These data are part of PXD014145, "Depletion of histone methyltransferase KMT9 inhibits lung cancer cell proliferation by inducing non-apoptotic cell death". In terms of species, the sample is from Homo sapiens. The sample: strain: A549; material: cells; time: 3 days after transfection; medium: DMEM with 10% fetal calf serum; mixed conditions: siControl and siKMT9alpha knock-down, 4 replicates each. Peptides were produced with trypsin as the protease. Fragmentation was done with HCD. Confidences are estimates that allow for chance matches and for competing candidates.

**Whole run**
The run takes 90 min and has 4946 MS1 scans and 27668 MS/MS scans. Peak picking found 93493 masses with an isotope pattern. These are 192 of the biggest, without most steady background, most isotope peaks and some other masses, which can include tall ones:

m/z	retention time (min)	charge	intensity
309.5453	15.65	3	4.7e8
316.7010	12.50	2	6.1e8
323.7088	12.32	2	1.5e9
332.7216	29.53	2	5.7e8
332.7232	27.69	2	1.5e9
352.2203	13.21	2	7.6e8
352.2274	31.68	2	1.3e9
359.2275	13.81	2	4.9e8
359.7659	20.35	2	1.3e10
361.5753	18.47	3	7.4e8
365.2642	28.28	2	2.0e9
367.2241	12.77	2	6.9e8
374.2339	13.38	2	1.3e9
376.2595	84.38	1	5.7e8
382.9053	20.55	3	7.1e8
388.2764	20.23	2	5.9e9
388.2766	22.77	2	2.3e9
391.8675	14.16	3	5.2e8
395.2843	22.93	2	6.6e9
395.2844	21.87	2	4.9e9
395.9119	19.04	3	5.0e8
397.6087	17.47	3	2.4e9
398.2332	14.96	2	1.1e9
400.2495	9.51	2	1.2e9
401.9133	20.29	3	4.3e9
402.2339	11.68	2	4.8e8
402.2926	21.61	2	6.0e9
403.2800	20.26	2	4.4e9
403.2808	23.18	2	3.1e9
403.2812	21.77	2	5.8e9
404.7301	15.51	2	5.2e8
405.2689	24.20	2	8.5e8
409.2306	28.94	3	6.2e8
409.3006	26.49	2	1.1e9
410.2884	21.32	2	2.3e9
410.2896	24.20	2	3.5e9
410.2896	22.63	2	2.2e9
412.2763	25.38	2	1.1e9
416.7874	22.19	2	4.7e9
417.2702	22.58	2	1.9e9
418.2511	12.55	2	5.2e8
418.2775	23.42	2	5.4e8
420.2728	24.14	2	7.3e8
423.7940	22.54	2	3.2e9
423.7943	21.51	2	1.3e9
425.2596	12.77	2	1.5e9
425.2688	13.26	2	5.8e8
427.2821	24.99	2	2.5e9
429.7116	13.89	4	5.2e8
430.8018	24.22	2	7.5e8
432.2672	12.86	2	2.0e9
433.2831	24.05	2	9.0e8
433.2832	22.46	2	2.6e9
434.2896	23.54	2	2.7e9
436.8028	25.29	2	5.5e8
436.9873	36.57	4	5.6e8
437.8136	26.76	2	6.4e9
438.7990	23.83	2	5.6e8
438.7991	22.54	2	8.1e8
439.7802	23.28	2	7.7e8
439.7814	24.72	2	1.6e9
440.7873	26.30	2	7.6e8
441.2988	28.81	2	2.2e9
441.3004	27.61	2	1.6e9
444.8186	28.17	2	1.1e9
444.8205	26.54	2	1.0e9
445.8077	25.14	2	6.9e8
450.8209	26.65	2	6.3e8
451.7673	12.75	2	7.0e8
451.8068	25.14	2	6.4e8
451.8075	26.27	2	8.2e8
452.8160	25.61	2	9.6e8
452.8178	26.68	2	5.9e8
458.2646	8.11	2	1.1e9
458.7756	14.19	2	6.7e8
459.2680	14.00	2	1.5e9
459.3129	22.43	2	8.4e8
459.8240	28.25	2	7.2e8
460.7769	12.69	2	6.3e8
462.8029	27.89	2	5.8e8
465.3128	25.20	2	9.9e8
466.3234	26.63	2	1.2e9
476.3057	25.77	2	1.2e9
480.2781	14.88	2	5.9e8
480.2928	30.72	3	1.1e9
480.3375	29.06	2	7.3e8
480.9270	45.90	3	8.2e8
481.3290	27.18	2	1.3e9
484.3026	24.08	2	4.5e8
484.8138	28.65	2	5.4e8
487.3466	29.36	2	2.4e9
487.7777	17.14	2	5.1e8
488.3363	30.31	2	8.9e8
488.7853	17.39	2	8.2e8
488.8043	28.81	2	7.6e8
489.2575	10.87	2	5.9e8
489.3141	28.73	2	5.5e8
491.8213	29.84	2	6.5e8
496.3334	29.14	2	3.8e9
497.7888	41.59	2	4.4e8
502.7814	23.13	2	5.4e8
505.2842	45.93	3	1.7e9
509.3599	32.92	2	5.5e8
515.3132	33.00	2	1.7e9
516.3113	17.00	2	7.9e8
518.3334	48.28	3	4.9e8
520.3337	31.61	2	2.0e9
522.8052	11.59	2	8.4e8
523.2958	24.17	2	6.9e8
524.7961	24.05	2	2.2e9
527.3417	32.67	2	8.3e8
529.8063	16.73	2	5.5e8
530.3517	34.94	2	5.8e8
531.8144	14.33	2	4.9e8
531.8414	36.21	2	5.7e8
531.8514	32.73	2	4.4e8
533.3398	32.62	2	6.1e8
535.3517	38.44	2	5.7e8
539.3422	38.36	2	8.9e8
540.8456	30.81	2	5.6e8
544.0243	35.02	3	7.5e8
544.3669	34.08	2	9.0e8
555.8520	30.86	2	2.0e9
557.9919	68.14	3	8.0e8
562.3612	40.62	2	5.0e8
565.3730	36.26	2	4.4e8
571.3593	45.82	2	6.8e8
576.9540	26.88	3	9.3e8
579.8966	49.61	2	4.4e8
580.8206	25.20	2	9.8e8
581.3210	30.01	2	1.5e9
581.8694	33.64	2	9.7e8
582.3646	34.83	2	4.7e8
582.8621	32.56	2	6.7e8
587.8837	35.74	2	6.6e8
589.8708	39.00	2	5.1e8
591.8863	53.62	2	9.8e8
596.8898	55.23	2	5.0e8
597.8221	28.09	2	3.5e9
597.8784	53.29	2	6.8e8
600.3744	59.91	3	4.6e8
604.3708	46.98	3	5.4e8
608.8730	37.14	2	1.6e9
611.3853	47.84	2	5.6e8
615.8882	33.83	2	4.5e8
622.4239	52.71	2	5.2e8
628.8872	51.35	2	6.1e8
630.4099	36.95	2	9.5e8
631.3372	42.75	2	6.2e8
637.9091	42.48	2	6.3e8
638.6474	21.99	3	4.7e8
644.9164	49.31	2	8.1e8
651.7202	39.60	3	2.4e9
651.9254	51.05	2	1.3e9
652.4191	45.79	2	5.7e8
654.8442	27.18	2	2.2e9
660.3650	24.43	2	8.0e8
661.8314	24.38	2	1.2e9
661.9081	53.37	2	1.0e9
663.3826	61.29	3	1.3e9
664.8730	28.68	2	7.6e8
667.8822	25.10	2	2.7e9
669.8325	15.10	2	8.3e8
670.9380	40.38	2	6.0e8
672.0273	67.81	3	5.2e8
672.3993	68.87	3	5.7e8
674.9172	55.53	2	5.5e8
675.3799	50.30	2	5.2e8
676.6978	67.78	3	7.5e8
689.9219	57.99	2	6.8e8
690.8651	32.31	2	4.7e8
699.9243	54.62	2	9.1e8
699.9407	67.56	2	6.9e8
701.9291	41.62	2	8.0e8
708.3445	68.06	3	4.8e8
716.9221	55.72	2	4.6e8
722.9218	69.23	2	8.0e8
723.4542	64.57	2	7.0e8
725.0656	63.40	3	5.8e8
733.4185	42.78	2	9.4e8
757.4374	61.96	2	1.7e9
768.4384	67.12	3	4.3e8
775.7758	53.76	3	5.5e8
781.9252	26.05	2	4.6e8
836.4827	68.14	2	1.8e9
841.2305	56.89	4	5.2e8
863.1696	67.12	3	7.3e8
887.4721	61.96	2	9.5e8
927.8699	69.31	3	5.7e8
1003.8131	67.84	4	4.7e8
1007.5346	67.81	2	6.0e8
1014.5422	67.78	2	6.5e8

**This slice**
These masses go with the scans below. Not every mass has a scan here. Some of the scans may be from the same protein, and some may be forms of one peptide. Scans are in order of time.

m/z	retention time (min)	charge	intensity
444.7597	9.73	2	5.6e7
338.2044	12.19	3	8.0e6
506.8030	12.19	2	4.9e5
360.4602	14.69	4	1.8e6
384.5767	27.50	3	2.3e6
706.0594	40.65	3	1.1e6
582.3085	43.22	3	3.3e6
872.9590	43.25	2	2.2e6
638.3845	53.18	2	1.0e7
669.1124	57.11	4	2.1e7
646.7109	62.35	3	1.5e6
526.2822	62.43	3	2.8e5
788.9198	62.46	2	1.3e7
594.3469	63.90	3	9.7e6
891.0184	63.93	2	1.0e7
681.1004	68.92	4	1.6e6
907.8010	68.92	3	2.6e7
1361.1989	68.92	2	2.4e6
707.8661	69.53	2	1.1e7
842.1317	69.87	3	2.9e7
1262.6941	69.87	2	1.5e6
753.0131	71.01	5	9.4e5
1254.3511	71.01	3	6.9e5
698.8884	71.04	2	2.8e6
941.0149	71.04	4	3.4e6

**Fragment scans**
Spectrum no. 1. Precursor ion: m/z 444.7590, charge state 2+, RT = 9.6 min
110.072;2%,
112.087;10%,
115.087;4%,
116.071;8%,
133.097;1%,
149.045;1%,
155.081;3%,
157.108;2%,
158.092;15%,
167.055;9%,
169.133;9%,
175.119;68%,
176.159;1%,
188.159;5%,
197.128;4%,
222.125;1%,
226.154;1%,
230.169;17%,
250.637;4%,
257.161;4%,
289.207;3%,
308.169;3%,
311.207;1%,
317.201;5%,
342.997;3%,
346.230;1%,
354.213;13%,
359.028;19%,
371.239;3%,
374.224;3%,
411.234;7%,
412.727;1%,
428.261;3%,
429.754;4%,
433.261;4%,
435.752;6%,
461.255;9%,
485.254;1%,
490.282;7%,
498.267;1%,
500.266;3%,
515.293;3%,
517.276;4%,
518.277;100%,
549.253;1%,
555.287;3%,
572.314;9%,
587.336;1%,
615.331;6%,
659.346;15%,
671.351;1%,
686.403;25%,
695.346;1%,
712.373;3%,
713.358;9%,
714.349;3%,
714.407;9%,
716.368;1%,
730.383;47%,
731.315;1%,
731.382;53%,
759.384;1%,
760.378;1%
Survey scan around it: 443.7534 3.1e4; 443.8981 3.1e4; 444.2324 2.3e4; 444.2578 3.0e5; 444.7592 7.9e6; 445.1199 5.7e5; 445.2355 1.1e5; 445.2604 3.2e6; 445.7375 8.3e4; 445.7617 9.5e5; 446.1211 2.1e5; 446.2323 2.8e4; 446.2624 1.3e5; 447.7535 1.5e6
Putative peptide: (tmt)-SGSGPVR
Certainty: firm, 99%
Protein: Nucleoplasmin-3 (NPM3, O75607)
Assigned peaks: 518.28: b4; 175.12: y1; 230.17: whole tag; 158.09: y1-NH3; 354.21: y3-NH3; 112.09: imm(R-NH3); 461.26: b3; 169.13: int PV-CO; 572.31: y6; 490.28: a4; 411.23: y4-NH3; 615.33: b5; 435.75: parent-H2O++; 317.20: b1; 257.16: y2-NH3; 433.26: a3; 197.13: int PV; 500.27: b4-H2O; 428.26: y4; 374.22: b2; 515.29: y5; 155.08: int GP; 371.24: y3; 289.21: a1; 555.29: y6-NH3; 157.11: y1-H2O; 587.34: a5; 498.27: y5-NH3; 346.23: a2

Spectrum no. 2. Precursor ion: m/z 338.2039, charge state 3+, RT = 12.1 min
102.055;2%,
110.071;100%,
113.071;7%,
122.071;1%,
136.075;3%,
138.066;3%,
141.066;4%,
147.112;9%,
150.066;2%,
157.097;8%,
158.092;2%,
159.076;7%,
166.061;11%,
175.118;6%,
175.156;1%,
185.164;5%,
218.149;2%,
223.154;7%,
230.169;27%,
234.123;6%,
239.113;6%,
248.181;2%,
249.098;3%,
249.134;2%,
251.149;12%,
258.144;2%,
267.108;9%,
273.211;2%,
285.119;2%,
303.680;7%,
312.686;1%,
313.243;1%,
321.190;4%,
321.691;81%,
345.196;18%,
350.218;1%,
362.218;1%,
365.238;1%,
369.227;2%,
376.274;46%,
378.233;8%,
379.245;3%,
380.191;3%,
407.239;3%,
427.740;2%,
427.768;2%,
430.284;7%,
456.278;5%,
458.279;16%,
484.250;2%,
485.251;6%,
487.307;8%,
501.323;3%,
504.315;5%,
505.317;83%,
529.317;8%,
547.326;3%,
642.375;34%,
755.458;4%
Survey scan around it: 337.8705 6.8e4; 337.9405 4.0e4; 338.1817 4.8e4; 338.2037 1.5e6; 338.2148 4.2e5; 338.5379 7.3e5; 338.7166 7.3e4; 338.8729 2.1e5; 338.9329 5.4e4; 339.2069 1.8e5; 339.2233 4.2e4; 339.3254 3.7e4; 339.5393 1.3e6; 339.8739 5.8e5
Putative peptide: TGVIHEK(tmt)
Certainty: firm, 99%
Protein: Protein PRRC1 (PRRC1, Q96M27)
Assigned peaks: 110.07: imm(H); 505.32: y2; 321.69: y3++; 376.27: y1; 642.38: y3; 230.17: whole tag; 251.15: int IH; 267.11: int HE; 157.10: int GV; 487.31: y2-H2O; 378.23: y4++; 223.15: int IH-CO; 159.08: b2; 239.11: int HE-CO; 456.28: y6++; 755.46: y4; 141.07: b2-H2O; 380.19: int IHE; 407.24: int GVIH; 249.10: int HE-H2O; 102.06: imm(E); 369.23: y4-H2O++; 258.14: b3; 427.77: y5++; 350.22: int VIH; 312.69: y3-H2O++

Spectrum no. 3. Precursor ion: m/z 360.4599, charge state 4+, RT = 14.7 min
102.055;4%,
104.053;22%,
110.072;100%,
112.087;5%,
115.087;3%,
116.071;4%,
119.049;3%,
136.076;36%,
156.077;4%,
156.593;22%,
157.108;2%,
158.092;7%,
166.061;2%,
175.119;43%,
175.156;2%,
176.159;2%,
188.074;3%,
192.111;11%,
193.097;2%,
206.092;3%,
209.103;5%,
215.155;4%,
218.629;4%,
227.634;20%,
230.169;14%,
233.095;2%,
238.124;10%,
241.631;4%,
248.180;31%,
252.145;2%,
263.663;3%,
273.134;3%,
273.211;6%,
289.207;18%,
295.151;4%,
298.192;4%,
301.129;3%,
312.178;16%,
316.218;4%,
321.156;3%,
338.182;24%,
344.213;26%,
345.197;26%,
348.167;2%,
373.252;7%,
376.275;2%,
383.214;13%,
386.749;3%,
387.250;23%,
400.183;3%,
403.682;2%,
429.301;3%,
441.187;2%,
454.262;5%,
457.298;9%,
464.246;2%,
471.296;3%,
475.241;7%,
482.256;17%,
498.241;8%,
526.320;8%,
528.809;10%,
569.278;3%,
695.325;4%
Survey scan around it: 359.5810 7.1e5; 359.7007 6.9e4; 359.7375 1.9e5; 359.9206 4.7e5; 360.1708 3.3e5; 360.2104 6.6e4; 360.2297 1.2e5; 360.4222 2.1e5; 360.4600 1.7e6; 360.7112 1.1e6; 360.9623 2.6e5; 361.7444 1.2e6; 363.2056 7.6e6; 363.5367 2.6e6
Putative peptide: (tmt)-K(tmt)ADPDAAHR
Certainty: good, 90%
Other contenders: (tmt)-K(tmt)ADPADAHR, speculative, 5%
These differ by one swap of neighbours.
Protein: RNA demethylase ALKBH5 (ALKBH5, Q6P6C2)
Assigned peaks (top candidate): 110.07: imm(H); 175.12: y1; 387.25: b3++; 156.59: y2++; 312.18: y2; 230.17: whole tag; 383.21: y3; 192.11: y3++; 528.81: b6++; 158.09: y1-NH3; 209.10: int AH; 112.09: imm(R-NH3); 295.15: y2-NH3; 569.28: y5; 157.11: y1-H2O

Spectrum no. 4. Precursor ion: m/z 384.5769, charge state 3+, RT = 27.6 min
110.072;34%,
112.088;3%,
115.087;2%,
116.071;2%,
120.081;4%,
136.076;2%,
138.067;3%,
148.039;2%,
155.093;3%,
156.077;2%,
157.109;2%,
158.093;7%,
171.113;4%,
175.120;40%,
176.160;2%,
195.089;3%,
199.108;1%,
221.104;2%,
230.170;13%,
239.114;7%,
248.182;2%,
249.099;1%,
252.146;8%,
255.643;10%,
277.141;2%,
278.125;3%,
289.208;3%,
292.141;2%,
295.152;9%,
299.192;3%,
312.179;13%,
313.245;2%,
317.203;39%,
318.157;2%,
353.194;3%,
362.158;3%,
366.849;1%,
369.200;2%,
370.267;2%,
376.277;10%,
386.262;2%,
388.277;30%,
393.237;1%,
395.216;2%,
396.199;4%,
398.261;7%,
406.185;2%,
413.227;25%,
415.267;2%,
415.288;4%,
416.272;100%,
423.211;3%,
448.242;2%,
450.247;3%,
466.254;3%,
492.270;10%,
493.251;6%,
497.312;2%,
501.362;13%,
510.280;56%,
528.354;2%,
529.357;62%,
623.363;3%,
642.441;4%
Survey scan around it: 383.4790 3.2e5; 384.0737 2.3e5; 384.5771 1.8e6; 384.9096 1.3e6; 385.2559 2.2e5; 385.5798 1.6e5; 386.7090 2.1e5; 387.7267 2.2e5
Putative peptide: (tmt)-SVLLPTHR
Certainty: firm, 99%
Protein: RNA demethylase ALKBH5 (ALKBH5, Q6P6C2)
Assigned peaks: 416.27: b2; 529.36: b3; 510.28: y4; 175.12: y1; 317.20: b1; 110.07: imm(H); 388.28: a2; 413.23: y3; 230.17: whole tag; 501.36: a3; 312.18: y2; 492.27: y4-H2O; 255.64: y4++; 295.15: y2-NH3; 398.26: b2-H2O; 239.11: int TH; 158.09: y1-NH3; 493.25: y4-NH3; 171.11: int PT-CO; 642.44: b4; 396.20: y3-NH3; 112.09: imm(R-NH3); 289.21: a1; 623.36: y5; 221.10: int TH-H2O; 395.22: y3-H2O; 157.11: y1-H2O; 199.11: int PT

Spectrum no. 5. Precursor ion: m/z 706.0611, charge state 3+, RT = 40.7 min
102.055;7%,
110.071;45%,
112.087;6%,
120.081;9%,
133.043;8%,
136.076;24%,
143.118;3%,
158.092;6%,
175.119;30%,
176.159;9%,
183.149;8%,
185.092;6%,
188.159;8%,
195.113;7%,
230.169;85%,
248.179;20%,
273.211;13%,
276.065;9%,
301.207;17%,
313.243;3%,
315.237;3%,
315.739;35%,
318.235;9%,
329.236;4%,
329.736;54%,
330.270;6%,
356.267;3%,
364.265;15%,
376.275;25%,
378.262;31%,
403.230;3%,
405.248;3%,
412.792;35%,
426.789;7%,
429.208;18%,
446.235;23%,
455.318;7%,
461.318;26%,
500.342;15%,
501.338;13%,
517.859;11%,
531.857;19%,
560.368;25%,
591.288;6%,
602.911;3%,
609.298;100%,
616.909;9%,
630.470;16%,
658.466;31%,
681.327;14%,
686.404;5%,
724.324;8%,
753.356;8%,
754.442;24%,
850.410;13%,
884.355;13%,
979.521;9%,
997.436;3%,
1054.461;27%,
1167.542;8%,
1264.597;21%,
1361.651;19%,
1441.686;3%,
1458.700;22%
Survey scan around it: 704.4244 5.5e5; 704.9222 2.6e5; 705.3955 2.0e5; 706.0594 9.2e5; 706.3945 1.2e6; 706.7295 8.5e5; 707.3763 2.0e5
Putative peptide: (tmt)-AK(tmt)PPPLGLC(cam)DYPSSR
Certainty: firm, 99%
Protein: Tubulin--tyrosine ligase-like protein 12 (TTLL12, Q14166)
Assigned peaks: 609.30: y5; 230.17: whole tag; 329.74: b2++; 658.47: b2; 378.26: b3++; 175.12: y1; 1054.46: y9; 560.37: b7++; 136.08: imm(Y); 754.44: b10++; 446.24: y4; 1458.70: y13; 1264.60: y11; 1361.65: y12; 531.86: b6++; 429.21: y4-NH3; 301.21: b1; 630.47: a2; 681.33: y12++; 884.36: y7; 273.21: a1; 616.91: b8++; 276.07: int C(cam)D; 133.04: imm(C(cam)); 724.32: y6; 1167.54: y10; 195.11: int PP; 426.79: b4++; 455.32: int K(tmt)P; 185.09: int PS; 158.09: y1-NH3; 591.29: y5-H2O; 112.09: imm(R-NH3); 405.25: int PPPL; 997.44: y8; 1441.69: y13-NH3

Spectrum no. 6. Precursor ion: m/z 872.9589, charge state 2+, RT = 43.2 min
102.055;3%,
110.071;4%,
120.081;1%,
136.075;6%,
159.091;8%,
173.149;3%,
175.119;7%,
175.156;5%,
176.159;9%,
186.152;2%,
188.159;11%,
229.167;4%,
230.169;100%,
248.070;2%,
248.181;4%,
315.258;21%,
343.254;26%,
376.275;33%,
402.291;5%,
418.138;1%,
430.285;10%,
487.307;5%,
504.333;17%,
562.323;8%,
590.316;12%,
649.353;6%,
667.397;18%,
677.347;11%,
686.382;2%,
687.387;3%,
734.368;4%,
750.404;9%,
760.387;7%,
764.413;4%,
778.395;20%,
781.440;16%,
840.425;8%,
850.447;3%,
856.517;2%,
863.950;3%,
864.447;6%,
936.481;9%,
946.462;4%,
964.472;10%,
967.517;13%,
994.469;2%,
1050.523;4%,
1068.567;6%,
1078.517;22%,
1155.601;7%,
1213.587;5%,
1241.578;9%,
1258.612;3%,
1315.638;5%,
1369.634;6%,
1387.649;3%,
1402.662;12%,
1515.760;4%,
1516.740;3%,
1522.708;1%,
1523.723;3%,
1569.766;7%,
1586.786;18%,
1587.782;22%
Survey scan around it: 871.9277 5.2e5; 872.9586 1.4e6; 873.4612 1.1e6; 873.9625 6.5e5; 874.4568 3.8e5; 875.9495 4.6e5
Putative peptide: (tmt)-LSC(cam)STWNYQK(tmt)
Certainty: firm, 99%
Protein: WD repeat-containing protein 36 (WDR36, Q8NI36)
Assigned peaks: 230.17: whole tag; 376.28: y1; 343.25: b1; 1078.52: b7; 315.26: a1; 778.40: b5; 667.40: y3; 504.33: y2; 781.44: y4; 967.52: y5; 590.32: b3; 1402.66: y9; 677.35: b4; 430.29: b2; 964.47: b6; 750.40: a5; 1241.58: b8; 936.48: a6; 562.32: a3; 159.09: imm(W); 760.39: b5-H2O; 1155.60: y7; 649.35: a4; 1369.63: b9; 136.08: imm(Y); 864.45: parent-NH3++; 1068.57: y6; 1213.59: a8; 487.31: y2-NH3; 1315.64: y8; 402.29: a2; 1050.52: a7; 764.41: y4-NH3; 946.46: b6-H2O; 863.95: parent-H2O++; 248.07: int SC(cam)

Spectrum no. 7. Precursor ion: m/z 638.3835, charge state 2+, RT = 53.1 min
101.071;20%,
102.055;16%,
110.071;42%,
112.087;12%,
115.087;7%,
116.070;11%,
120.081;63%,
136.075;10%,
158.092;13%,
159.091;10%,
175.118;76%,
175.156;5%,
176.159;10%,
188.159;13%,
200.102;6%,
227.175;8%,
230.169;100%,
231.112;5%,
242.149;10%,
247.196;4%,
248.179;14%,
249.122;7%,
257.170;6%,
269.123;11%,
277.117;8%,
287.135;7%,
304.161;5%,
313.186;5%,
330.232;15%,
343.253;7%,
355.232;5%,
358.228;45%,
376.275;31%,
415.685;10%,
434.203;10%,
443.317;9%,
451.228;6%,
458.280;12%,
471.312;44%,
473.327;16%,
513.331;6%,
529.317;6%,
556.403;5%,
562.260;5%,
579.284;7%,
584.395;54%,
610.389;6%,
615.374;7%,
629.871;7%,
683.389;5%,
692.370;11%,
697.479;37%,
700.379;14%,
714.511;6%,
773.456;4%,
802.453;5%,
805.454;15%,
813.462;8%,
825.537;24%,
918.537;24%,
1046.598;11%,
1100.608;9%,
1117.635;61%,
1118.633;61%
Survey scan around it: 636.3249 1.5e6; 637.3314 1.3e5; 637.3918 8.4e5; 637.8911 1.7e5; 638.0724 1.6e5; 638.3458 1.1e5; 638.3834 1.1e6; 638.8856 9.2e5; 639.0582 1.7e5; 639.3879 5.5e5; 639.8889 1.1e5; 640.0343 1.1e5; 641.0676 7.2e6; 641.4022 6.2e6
Putative peptide: (tmt)-QLLLQFER
Certainty: firm, 99%
Protein: Phosphatidylinositol 4-kinase type 2-alpha (PI4K2A, Q9BTU6)
Assigned peaks: 230.17: whole tag; 175.12: y1; 120.08: imm(F); 584.40: b3; 358.23: b1; 471.31: b2; 697.48: b4; 918.54: y7; 825.54: b5; 101.07: imm(Q); 102.06: imm(E); 330.23: a1; 805.45: y6; 158.09: y1-NH3; 112.09: imm(R-NH3); 692.37: y5; 242.15: int LQ; 434.20: y3-NH3; 443.32: a2; 277.12: int FE; 227.18: int LL; 249.12: int FE-CO; 287.14: y2-NH3; 579.28: y4; 629.87: parent-NH3++; 451.23: y3; 556.40: a3; 304.16: y2; 355.23: int LLQ; 562.26: y4-NH3

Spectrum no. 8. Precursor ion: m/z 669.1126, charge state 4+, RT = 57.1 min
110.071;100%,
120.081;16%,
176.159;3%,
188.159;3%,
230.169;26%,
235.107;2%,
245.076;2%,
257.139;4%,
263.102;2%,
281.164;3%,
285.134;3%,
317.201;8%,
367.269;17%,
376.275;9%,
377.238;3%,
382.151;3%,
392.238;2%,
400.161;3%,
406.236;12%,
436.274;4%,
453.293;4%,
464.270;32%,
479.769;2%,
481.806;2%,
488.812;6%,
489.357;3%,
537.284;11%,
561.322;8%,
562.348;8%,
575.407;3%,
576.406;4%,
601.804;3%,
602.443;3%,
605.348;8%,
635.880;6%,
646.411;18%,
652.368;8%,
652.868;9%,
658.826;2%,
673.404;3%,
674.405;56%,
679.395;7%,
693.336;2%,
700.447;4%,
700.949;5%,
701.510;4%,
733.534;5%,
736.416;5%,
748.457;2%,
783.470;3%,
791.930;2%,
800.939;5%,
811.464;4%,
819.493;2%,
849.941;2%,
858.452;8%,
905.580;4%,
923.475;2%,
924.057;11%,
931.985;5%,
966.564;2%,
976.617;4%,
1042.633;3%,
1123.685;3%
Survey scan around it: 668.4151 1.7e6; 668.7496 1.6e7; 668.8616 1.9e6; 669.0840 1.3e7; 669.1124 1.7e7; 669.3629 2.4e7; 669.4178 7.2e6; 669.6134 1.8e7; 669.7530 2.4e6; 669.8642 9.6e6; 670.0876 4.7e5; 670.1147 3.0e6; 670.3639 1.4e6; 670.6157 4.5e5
Putative peptide: (tmt)-SFPLHFDENSFFAGDK(tmt)K(tmt)
Certainty: firm, 99%
Protein: ERO1-like protein alpha (ERO1A, Q96HE7)
Assigned peaks: 110.07: imm(H); 674.41: b4; 464.27: b2; 230.17: whole tag; 646.41: a4; 367.27: y2++; 120.08: imm(F); 406.24: b5++; 537.28: b7++; 376.28: y1; 562.35: y6++; 561.32: b3; 317.20: b1; 858.45: y11++; 679.40: y8++; 488.81: y5++; 635.88: y7++; 931.99: y12++; 800.94: y10++; 733.53: y2; 736.42: y9++; 905.58: y4; 453.29: y4++; 976.62: y5; 811.46: b5; 257.14: int HF-CO; 436.27: a2; 601.80: b8++; 400.16: int HFD; 285.13: int HF; 783.47: a5; 1123.69: y6; 263.10: int FD; 658.83: b9++; 693.34: b10-H2O++; 923.48: y12-NH3++; 479.77: b6++; 235.11: int SF; 849.94: y11-NH3++; 245.08: int DE; 791.93: y10-H2O++

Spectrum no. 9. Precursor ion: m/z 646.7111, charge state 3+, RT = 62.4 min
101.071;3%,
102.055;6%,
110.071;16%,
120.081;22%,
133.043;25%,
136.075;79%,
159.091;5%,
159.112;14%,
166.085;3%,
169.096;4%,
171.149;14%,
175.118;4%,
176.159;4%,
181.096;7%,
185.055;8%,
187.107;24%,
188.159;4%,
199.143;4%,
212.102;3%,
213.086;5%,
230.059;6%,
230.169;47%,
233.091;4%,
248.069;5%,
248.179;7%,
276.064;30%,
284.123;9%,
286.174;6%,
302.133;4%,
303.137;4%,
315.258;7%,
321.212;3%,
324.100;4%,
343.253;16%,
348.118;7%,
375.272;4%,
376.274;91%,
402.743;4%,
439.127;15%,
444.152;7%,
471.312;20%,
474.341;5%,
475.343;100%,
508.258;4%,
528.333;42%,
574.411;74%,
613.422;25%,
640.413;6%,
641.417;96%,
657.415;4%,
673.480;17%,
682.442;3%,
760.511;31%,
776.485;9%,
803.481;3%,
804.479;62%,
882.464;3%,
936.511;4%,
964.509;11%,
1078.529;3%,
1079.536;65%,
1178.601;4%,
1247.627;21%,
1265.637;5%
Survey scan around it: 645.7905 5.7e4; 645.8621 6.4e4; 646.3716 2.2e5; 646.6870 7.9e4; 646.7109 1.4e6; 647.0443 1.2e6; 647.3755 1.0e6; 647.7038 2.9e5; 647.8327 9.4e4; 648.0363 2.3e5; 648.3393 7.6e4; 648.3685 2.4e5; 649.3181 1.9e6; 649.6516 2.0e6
Putative peptide: (tmt)-LQGLYC(cam)DVSVVVK(tmt)
Certainty: firm, 99%
Protein: Nucleus accumbens-associated protein 1 (NACC1, Q96RE7)
Assigned peaks: 475.34: y2; 641.42: b4; 376.27: y1; 136.08: imm(Y); 574.41: y3; 1079.54: b7; 804.48: b5; 230.17: whole tag; 528.33: b3; 760.51: y5; 276.06: int C(cam)D; 133.04: imm(C(cam)); 613.42: a4; 187.11: int VS; 1247.63: b9-H2O; 471.31: b2; 673.48: y4; 343.25: b1; 439.13: int YC(cam)D; 159.11: int VS-CO; 171.15: int VV-CO; 964.51: b6; 776.49: a5; 284.12: int DVS-H2O; 315.26: a1; 286.17: int VSV; 248.07: int C(cam)D-CO; 1265.64: b9; 936.51: a6; 1178.60: b8; 169.10: int VS-H2O; 324.10: int YC(cam); 302.13: int DVS; 199.14: int VV; 101.07: imm(Q)

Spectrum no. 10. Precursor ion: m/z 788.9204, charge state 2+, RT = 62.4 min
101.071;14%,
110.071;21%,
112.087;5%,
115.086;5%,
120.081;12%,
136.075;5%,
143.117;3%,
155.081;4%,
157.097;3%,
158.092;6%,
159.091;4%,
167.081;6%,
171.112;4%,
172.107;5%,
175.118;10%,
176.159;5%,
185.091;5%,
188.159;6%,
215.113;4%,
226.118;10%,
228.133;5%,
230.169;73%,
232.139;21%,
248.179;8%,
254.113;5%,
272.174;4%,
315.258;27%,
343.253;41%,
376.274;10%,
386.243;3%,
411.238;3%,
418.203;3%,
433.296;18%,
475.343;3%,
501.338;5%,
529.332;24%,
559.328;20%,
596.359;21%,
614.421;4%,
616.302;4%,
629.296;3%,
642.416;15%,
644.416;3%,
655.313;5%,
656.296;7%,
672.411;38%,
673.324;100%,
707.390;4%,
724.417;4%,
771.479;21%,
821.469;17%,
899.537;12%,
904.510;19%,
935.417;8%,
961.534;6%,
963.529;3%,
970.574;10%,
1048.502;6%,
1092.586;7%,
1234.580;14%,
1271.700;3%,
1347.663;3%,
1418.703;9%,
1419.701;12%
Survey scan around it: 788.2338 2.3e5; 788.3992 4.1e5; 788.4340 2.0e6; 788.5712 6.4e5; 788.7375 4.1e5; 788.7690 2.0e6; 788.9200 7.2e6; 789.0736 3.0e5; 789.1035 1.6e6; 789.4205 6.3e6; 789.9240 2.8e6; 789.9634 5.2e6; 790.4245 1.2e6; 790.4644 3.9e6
Putative peptide: (tmt)-IWIFDGPTGEGR
Certainty: firm, 99%
Protein: WD repeat-containing protein 36 (WDR36, Q8NI36)
Assigned peaks: 673.32: y7; 230.17: whole tag; 343.25: b1; 315.26: a1; 529.33: b2; 232.14: y2; 771.48: b4-H2O; 904.51: b5; 642.42: b3; 1234.58: y11; 120.08: imm(F); 175.12: y1; 935.42: y9; 656.30: y7-NH3; 1048.50: y10; 961.53: b6; 158.09: y1-NH3; 655.31: y7-H2O; 501.34: a2; 112.09: imm(R-NH3); 614.42: a3; 215.11: y2-NH3; 159.09: imm(W); 155.08: int GP; 616.30: y6; 418.20: y4

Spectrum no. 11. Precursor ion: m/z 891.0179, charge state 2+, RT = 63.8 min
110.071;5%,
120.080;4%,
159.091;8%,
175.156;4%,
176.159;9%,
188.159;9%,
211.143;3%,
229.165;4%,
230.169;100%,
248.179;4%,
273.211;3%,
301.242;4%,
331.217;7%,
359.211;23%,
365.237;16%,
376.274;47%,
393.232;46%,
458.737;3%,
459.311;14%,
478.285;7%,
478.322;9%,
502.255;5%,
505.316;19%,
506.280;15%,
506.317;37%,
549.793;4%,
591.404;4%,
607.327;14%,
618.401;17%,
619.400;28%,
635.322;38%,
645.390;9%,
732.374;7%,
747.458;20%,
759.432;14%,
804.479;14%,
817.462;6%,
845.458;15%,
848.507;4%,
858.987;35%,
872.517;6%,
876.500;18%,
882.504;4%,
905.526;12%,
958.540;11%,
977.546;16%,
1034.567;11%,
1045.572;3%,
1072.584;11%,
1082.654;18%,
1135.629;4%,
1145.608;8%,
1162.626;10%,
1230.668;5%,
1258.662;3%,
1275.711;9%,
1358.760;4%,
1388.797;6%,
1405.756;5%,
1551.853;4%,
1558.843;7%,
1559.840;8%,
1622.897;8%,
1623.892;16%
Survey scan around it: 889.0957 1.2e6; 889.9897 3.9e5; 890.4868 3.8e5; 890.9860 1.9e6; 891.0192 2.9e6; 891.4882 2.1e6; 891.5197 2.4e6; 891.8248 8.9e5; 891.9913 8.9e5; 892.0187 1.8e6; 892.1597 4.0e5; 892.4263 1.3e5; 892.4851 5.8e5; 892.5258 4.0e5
Putative peptide: (tmt)-YLLQETWLEK(tmt)
Certainty: firm, 99%
Protein: ERO1-like protein alpha (ERO1A, Q96HE7)
Assigned peaks: 230.17: whole tag; 376.27: y1; 393.23: b1; 506.32: b2; 619.40: b3; 747.46: b4; 505.32: y2; 876.50: b5; 618.40: y3; 977.55: b6; 365.24: a1; 804.48: y4; 905.53: y5; 1034.57: y6; 1162.63: y7; 1275.71: y8; 478.32: a2; 1145.61: b7-H2O; 159.09: imm(W); 1388.80: y9; 1405.76: b9; 848.51: a5; 882.50: parent-NH3++; 591.40: a3
Further peaks fit a co-eluting peptide: (tmt)-EFEPLLNWM(ox)K(tmt) (2+, m/z 890.99): 506.28: b2; 635.32: b3; 732.37: b4; 845.46: b5; 958.54: b6; 1072.58: b7; 1258.66: b8

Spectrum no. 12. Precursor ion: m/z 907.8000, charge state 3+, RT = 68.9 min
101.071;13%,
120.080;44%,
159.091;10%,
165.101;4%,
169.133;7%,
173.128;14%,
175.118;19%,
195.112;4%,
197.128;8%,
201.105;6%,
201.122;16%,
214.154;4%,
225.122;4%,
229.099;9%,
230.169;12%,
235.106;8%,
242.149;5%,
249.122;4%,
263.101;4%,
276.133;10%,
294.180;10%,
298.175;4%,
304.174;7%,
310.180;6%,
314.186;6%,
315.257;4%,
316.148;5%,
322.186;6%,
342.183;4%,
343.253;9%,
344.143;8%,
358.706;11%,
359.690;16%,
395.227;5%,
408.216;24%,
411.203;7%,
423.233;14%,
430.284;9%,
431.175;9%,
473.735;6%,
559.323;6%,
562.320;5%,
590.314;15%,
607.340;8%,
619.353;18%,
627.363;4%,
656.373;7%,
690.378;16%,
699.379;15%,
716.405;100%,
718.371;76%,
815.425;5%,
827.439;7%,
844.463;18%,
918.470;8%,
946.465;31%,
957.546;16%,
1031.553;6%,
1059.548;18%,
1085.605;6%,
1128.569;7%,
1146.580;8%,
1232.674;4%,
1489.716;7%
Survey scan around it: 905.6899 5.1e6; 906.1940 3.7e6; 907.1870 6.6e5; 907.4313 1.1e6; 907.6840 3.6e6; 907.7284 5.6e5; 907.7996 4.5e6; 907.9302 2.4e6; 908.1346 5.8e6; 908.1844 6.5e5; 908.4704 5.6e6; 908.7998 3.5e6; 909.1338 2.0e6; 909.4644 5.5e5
Putative peptide: (tmt)-LSC(cam)QPMLSLDDFQLQPPVTFR
Certainty: firm, 99%
Protein: Nucleoplasmin-3 (NPM3, O75607)
Assigned peaks: 716.41: y6; 718.37: b4; 120.08: imm(F); 946.47: b6; 175.12: y1; 844.46: y7; 1059.55: b7; 619.35: y5; 957.55: y8; 690.38: a4; 201.12: int LS; 590.31: b3; 699.38: y6-NH3; 173.13: int LS-CO; 423.23: y3; 101.07: imm(Q); 230.17: whole tag; 358.71: y6++; 276.13: int FQ; 294.18: int PPV; 343.25: b1; 229.10: int PM; 431.18: int SLDD; 430.28: b2; 197.13: int PV; 235.11: int DF-CO; 1146.58: b8; 344.14: int LDD; 918.47: a6; 169.13: int PV-CO; 1489.72: b11; 827.44: y7-NH3; 1128.57: b8-H2O; 304.17: y2-H2O; 1085.61: y9; 201.11: int PM-CO; 322.19: y2; 310.18: y5++; 1031.55: a7; 395.23: int PPVT; 242.15: int QL; 316.15: int SLD; 815.43: b5; 562.32: a3; 1232.67: y10; 342.18: int PML; 263.10: int DF; 298.18: int PVT; 195.11: int PP; 214.15: int QL-CO; 249.12: int TF; 315.26: a1

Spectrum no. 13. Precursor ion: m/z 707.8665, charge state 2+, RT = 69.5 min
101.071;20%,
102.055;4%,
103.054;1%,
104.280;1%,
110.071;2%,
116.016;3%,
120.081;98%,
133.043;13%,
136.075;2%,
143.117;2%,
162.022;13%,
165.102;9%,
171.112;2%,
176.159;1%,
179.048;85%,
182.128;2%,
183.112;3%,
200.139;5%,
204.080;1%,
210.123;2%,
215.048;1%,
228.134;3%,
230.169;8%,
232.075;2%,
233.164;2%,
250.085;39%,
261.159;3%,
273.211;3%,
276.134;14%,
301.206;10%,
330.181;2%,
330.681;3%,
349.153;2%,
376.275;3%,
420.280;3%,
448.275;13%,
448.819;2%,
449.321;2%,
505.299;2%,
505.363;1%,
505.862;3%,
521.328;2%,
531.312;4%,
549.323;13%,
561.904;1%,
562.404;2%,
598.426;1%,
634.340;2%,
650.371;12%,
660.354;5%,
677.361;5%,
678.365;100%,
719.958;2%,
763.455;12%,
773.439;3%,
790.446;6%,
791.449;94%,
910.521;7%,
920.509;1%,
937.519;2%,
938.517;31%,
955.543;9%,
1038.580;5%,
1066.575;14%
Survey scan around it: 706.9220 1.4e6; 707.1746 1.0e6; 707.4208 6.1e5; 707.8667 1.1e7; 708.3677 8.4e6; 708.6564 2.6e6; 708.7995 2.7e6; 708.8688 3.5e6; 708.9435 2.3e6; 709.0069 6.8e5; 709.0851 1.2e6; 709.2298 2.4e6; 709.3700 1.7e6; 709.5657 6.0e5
Putative peptide: (tmt)-AFTELFQVAC(cam)
Certainty: firm, 99%
Protein: Tubulin--tyrosine ligase-like protein 12 (TTLL12, Q14166)
Assigned peaks: 678.37: b4; 120.08: imm(F); 791.45: b5; 179.05: y1; 250.09: y2; 938.52: b6; 101.07: imm(Q); 276.13: int FQ; 1066.58: b7; 549.32: b3; 448.28: b2; 133.04: imm(C(cam)); 650.37: a4; 763.46: a5; 301.21: b1; 230.17: whole tag; 910.52: a6; 200.14: int QV-CO; 660.35: b4-H2O; 1038.58: a7; 102.06: imm(E); 531.31: b3-H2O; 420.28: a2; 228.13: int QV; 773.44: b5-H2O; 273.21: a1; 261.16: int LF; 233.16: int LF-CO; 521.33: a3; 143.12: int VA-CO; 349.15: y3; 171.11: int VA; 232.08: y2-H2O; 920.51: b6-H2O

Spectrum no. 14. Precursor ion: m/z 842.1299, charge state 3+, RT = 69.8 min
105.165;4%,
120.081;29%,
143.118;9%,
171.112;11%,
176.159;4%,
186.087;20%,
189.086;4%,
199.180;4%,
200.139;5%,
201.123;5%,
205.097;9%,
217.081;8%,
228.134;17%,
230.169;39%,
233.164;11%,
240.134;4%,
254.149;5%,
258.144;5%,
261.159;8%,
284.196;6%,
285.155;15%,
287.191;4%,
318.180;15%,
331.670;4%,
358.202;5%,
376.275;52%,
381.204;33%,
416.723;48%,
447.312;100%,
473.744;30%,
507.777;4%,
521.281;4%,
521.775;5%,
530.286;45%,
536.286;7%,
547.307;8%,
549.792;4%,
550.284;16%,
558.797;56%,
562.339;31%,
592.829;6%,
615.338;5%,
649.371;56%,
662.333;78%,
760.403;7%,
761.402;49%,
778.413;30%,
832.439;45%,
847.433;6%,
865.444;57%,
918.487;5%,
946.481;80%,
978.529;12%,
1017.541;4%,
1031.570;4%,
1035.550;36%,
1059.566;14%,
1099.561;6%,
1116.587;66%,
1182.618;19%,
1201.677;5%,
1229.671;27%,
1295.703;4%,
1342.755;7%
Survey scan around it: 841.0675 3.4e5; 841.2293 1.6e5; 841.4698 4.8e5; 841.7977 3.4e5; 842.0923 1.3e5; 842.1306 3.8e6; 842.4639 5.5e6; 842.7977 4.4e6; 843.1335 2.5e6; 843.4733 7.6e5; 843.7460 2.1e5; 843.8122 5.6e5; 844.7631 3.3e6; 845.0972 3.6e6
Putative peptide: (tmt)-GPYDVANLGLLFGLSESDAK(tmt)
Certainty: firm, 99%
Protein: Ribonuclease P protein subunit p30 (RPP30, P78346)
Assigned peaks: 447.31: y2; 946.48: b7; 662.33: b4; 1116.59: b9; 865.44: y6; 649.37: y4; 376.28: y1; 761.40: b5; 832.44: b6; 230.17: whole tag; 1035.55: y8; 562.34: y3; 778.41: y5; 120.08: imm(F); 1229.67: b10; 186.09: int AN; 1182.62: y9; 228.13: int NL; 318.18: int LFG; 285.16: int VAN; 1059.57: b8; 978.53: y7; 233.16: int LF-CO; 171.11: int VA; 143.12: int VA-CO; 205.10: int FG; 547.31: b3; 261.16: int LF; 217.08: int SE; 760.40: y5-H2O; 1342.76: b11; 284.20: int LGL; 847.43: y6-H2O; 1099.56: b9-NH3; 1201.68: a10; 258.14: int GLS; 200.14: int NL-CO; 201.12: int LS; 918.49: a7; 1295.70: y10; 287.19: b1; 189.09: int SE-CO; 1017.54: y8-H2O; 240.13: int GLS-H2O; 1031.57: a8

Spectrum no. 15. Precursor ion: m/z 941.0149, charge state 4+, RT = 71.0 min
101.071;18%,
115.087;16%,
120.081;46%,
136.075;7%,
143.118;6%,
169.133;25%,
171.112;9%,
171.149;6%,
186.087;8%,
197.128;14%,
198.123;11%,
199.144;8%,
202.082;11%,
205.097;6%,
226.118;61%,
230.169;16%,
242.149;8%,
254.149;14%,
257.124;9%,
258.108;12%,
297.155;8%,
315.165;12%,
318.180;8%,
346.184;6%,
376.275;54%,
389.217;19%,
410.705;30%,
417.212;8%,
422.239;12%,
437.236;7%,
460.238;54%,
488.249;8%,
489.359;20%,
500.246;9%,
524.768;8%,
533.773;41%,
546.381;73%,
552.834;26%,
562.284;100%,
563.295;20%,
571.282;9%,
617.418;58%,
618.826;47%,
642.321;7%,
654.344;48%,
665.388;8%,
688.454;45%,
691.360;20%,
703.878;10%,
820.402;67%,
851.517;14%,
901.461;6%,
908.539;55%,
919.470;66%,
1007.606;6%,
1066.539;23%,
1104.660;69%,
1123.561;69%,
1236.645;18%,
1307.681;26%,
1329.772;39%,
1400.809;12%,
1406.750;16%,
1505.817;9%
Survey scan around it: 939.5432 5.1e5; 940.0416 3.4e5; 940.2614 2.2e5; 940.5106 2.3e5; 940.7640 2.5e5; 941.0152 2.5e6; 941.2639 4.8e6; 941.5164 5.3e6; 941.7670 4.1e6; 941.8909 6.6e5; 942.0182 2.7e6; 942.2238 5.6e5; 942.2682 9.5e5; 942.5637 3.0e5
Putative peptide: (tmt)-DAFQEVFGLAVVVGEAGQSNIAPQPVGYAAGLK(tmt)
Certainty: firm, 99%
Protein: Protein PRRC1 (PRRC1, Q96M27)
Assigned peaks: 546.38: y3; 1123.56: b8; 1104.66: y9; 820.40: b5; 919.47: b6; 226.12: int PQ; 617.42: y4; 908.54: y7; 376.28: y1; 120.08: imm(F); 688.45: y5; 1329.77: y11; 552.83: y9++; 1307.68: b10; 169.13: int PV-CO; 1066.54: b7; 691.36: b4; 489.36: y2; 389.22: int FGLA; 101.07: imm(Q); 1236.65: b9; 1406.75: b11; 230.17: whole tag; 851.52: y6; 197.13: int PV; 254.15: int PVG; 258.11: int QE; 422.24: int PQPV; 315.17: int SNI; 1400.81: y12; 198.12: int PQ-CO; 202.08: int SN; 257.12: int AGQ; 171.11: int GL; 1505.82: b12; 417.21: int PVGY; 242.15: int GLA; 318.18: int FGL; 665.39: y11++; 488.25: int PVGYA; 297.16: int APQ; 186.09: int GQ; 199.14: int VV; 642.32: int PQPVGY; 136.08: imm(Y); 205.10: int FG; 171.15: int VV-CO; 143.12: int GL-CO; 901.46: b6-H2O; 1007.61: y8

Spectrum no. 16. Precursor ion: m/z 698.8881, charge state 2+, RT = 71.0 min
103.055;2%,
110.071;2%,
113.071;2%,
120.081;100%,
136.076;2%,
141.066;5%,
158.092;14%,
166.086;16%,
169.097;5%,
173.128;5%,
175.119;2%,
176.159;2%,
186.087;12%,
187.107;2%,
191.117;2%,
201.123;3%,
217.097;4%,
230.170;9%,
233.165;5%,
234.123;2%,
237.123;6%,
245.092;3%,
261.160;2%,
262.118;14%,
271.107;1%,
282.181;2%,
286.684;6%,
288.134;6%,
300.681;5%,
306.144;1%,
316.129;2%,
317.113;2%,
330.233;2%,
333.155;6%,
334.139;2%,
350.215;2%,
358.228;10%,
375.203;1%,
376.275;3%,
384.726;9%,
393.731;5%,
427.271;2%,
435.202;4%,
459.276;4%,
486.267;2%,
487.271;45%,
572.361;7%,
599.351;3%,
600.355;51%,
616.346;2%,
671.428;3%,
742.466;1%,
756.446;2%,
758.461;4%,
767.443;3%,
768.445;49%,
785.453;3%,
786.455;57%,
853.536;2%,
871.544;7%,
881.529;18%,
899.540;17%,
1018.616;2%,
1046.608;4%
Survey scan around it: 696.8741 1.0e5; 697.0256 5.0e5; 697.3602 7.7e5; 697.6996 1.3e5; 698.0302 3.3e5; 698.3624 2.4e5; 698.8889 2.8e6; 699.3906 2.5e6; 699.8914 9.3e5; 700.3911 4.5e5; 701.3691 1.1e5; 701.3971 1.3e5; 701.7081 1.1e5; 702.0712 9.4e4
Putative peptide: (tmt)-QEIVSLFNAF
Certainty: firm, 99%
Protein: ERO1-like protein alpha (ERO1A, Q96HE7)
Assigned peaks: 120.08: imm(F); 786.46: b5; 600.36: b3; 768.45: b5-H2O; 487.27: b2; 881.53: b6-H2O; 899.54: b6; 166.09: y1; 262.12: int FN; 158.09: int NA-CO; 186.09: int NA; 358.23: b1; 230.17: whole tag; 572.36: a3; 871.54: a6; 237.12: y2; 333.16: y3-H2O; 173.13: int SL-CO; 169.10: int VS-H2O; 233.17: int LF-CO; 459.28: a2; 1046.61: b7; 758.46: a5; 201.12: int SL; 261.16: int LF; 1018.62: a7; 330.23: a1; 334.14: y3-NH3; 187.11: int VS; 234.12: int FN-CO; 375.20: int LFN

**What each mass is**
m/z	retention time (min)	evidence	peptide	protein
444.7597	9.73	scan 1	(tmt)-SGSGPVR	NPM3
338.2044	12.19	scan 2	TGVIHEK(tmt)	PRRC1
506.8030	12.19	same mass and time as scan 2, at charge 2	TGVIHEK(tmt)	PRRC1
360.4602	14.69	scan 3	(tmt)-K(tmt)ADPDAAHR	ALKBH5
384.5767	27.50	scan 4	(tmt)-SVLLPTHR	ALKBH5
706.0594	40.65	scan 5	(tmt)-AK(tmt)PPPLGLC(cam)DYPSSR	TTLL12
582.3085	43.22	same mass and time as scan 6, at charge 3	(tmt)-LSC(cam)STWNYQK(tmt)	WDR36
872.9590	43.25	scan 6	(tmt)-LSC(cam)STWNYQK(tmt)	WDR36
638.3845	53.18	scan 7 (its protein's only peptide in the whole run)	(tmt)-QLLLQFER	PI4K2A (rests on one peptide)
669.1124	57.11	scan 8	(tmt)-SFPLHFDENSFFAGDK(tmt)K(tmt)	ERO1A
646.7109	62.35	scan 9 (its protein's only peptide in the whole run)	(tmt)-LQGLYC(cam)DVSVVVK(tmt)	NACC1 (rests on one peptide)
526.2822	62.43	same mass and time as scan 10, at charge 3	(tmt)-IWIFDGPTGEGR	WDR36
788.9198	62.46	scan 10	(tmt)-IWIFDGPTGEGR	WDR36
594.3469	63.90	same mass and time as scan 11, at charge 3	(tmt)-YLLQETWLEK(tmt)	ERO1A
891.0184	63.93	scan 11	(tmt)-YLLQETWLEK(tmt)	ERO1A
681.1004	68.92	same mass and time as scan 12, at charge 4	(tmt)-LSC(cam)QPMLSLDDFQLQPPVTFR	NPM3
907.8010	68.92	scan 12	(tmt)-LSC(cam)QPMLSLDDFQLQPPVTFR	NPM3
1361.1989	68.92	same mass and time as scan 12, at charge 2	(tmt)-LSC(cam)QPMLSLDDFQLQPPVTFR	NPM3
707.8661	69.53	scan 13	(tmt)-AFTELFQVAC(cam)	TTLL12
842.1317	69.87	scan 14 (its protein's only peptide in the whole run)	(tmt)-GPYDVANLGLLFGLSESDAK(tmt)	RPP30 (rests on one peptide)
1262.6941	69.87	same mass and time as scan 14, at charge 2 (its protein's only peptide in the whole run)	(tmt)-GPYDVANLGLLFGLSESDAK(tmt)	RPP30 (rests on one peptide)
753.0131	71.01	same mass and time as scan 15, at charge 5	(tmt)-DAFQEVFGLAVVVGEAGQSNIAPQPVGYAAGLK(tmt)	PRRC1
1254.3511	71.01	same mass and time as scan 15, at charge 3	(tmt)-DAFQEVFGLAVVVGEAGQSNIAPQPVGYAAGLK(tmt)	PRRC1
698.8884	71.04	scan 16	(tmt)-QEIVSLFNAF	ERO1A
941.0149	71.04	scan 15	(tmt)-DAFQEVFGLAVVVGEAGQSNIAPQPVGYAAGLK(tmt)	PRRC1

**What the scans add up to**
- Scans 1 and 12: 2 peptides of Nucleoplasmin-3 (NPM3, O75607). These scans cover residues 103-123 and 126-132 of its 178 residues.
- Scans 2 and 15: 2 peptides of Protein PRRC1 (PRRC1, Q96M27). These scans cover residues 275-307 and 319-325 of its 445 residues.
- Scans 3 and 4: 2 peptides of RNA demethylase ALKBH5 (ALKBH5, Q6P6C2). These scans cover residues 328-336 and 350-357 of its 394 residues.
- Scans 5 and 13: 2 peptides of Tubulin--tyrosine ligase-like protein 12 (TTLL12, Q14166). These scans cover residues 554-578 of its 644 residues.
- Scans 6 and 10: 2 peptides of WD repeat-containing protein 36 (WDR36, Q8NI36). These scans cover residues 303-314 and 412-421 of its 895 residues.
- Scans 8, 11 and 16: 3 peptides of ERO1-like protein alpha (ERO1A, Q96HE7). These scans cover residues 266-275, 353-369 and 438-447 of its 468 residues.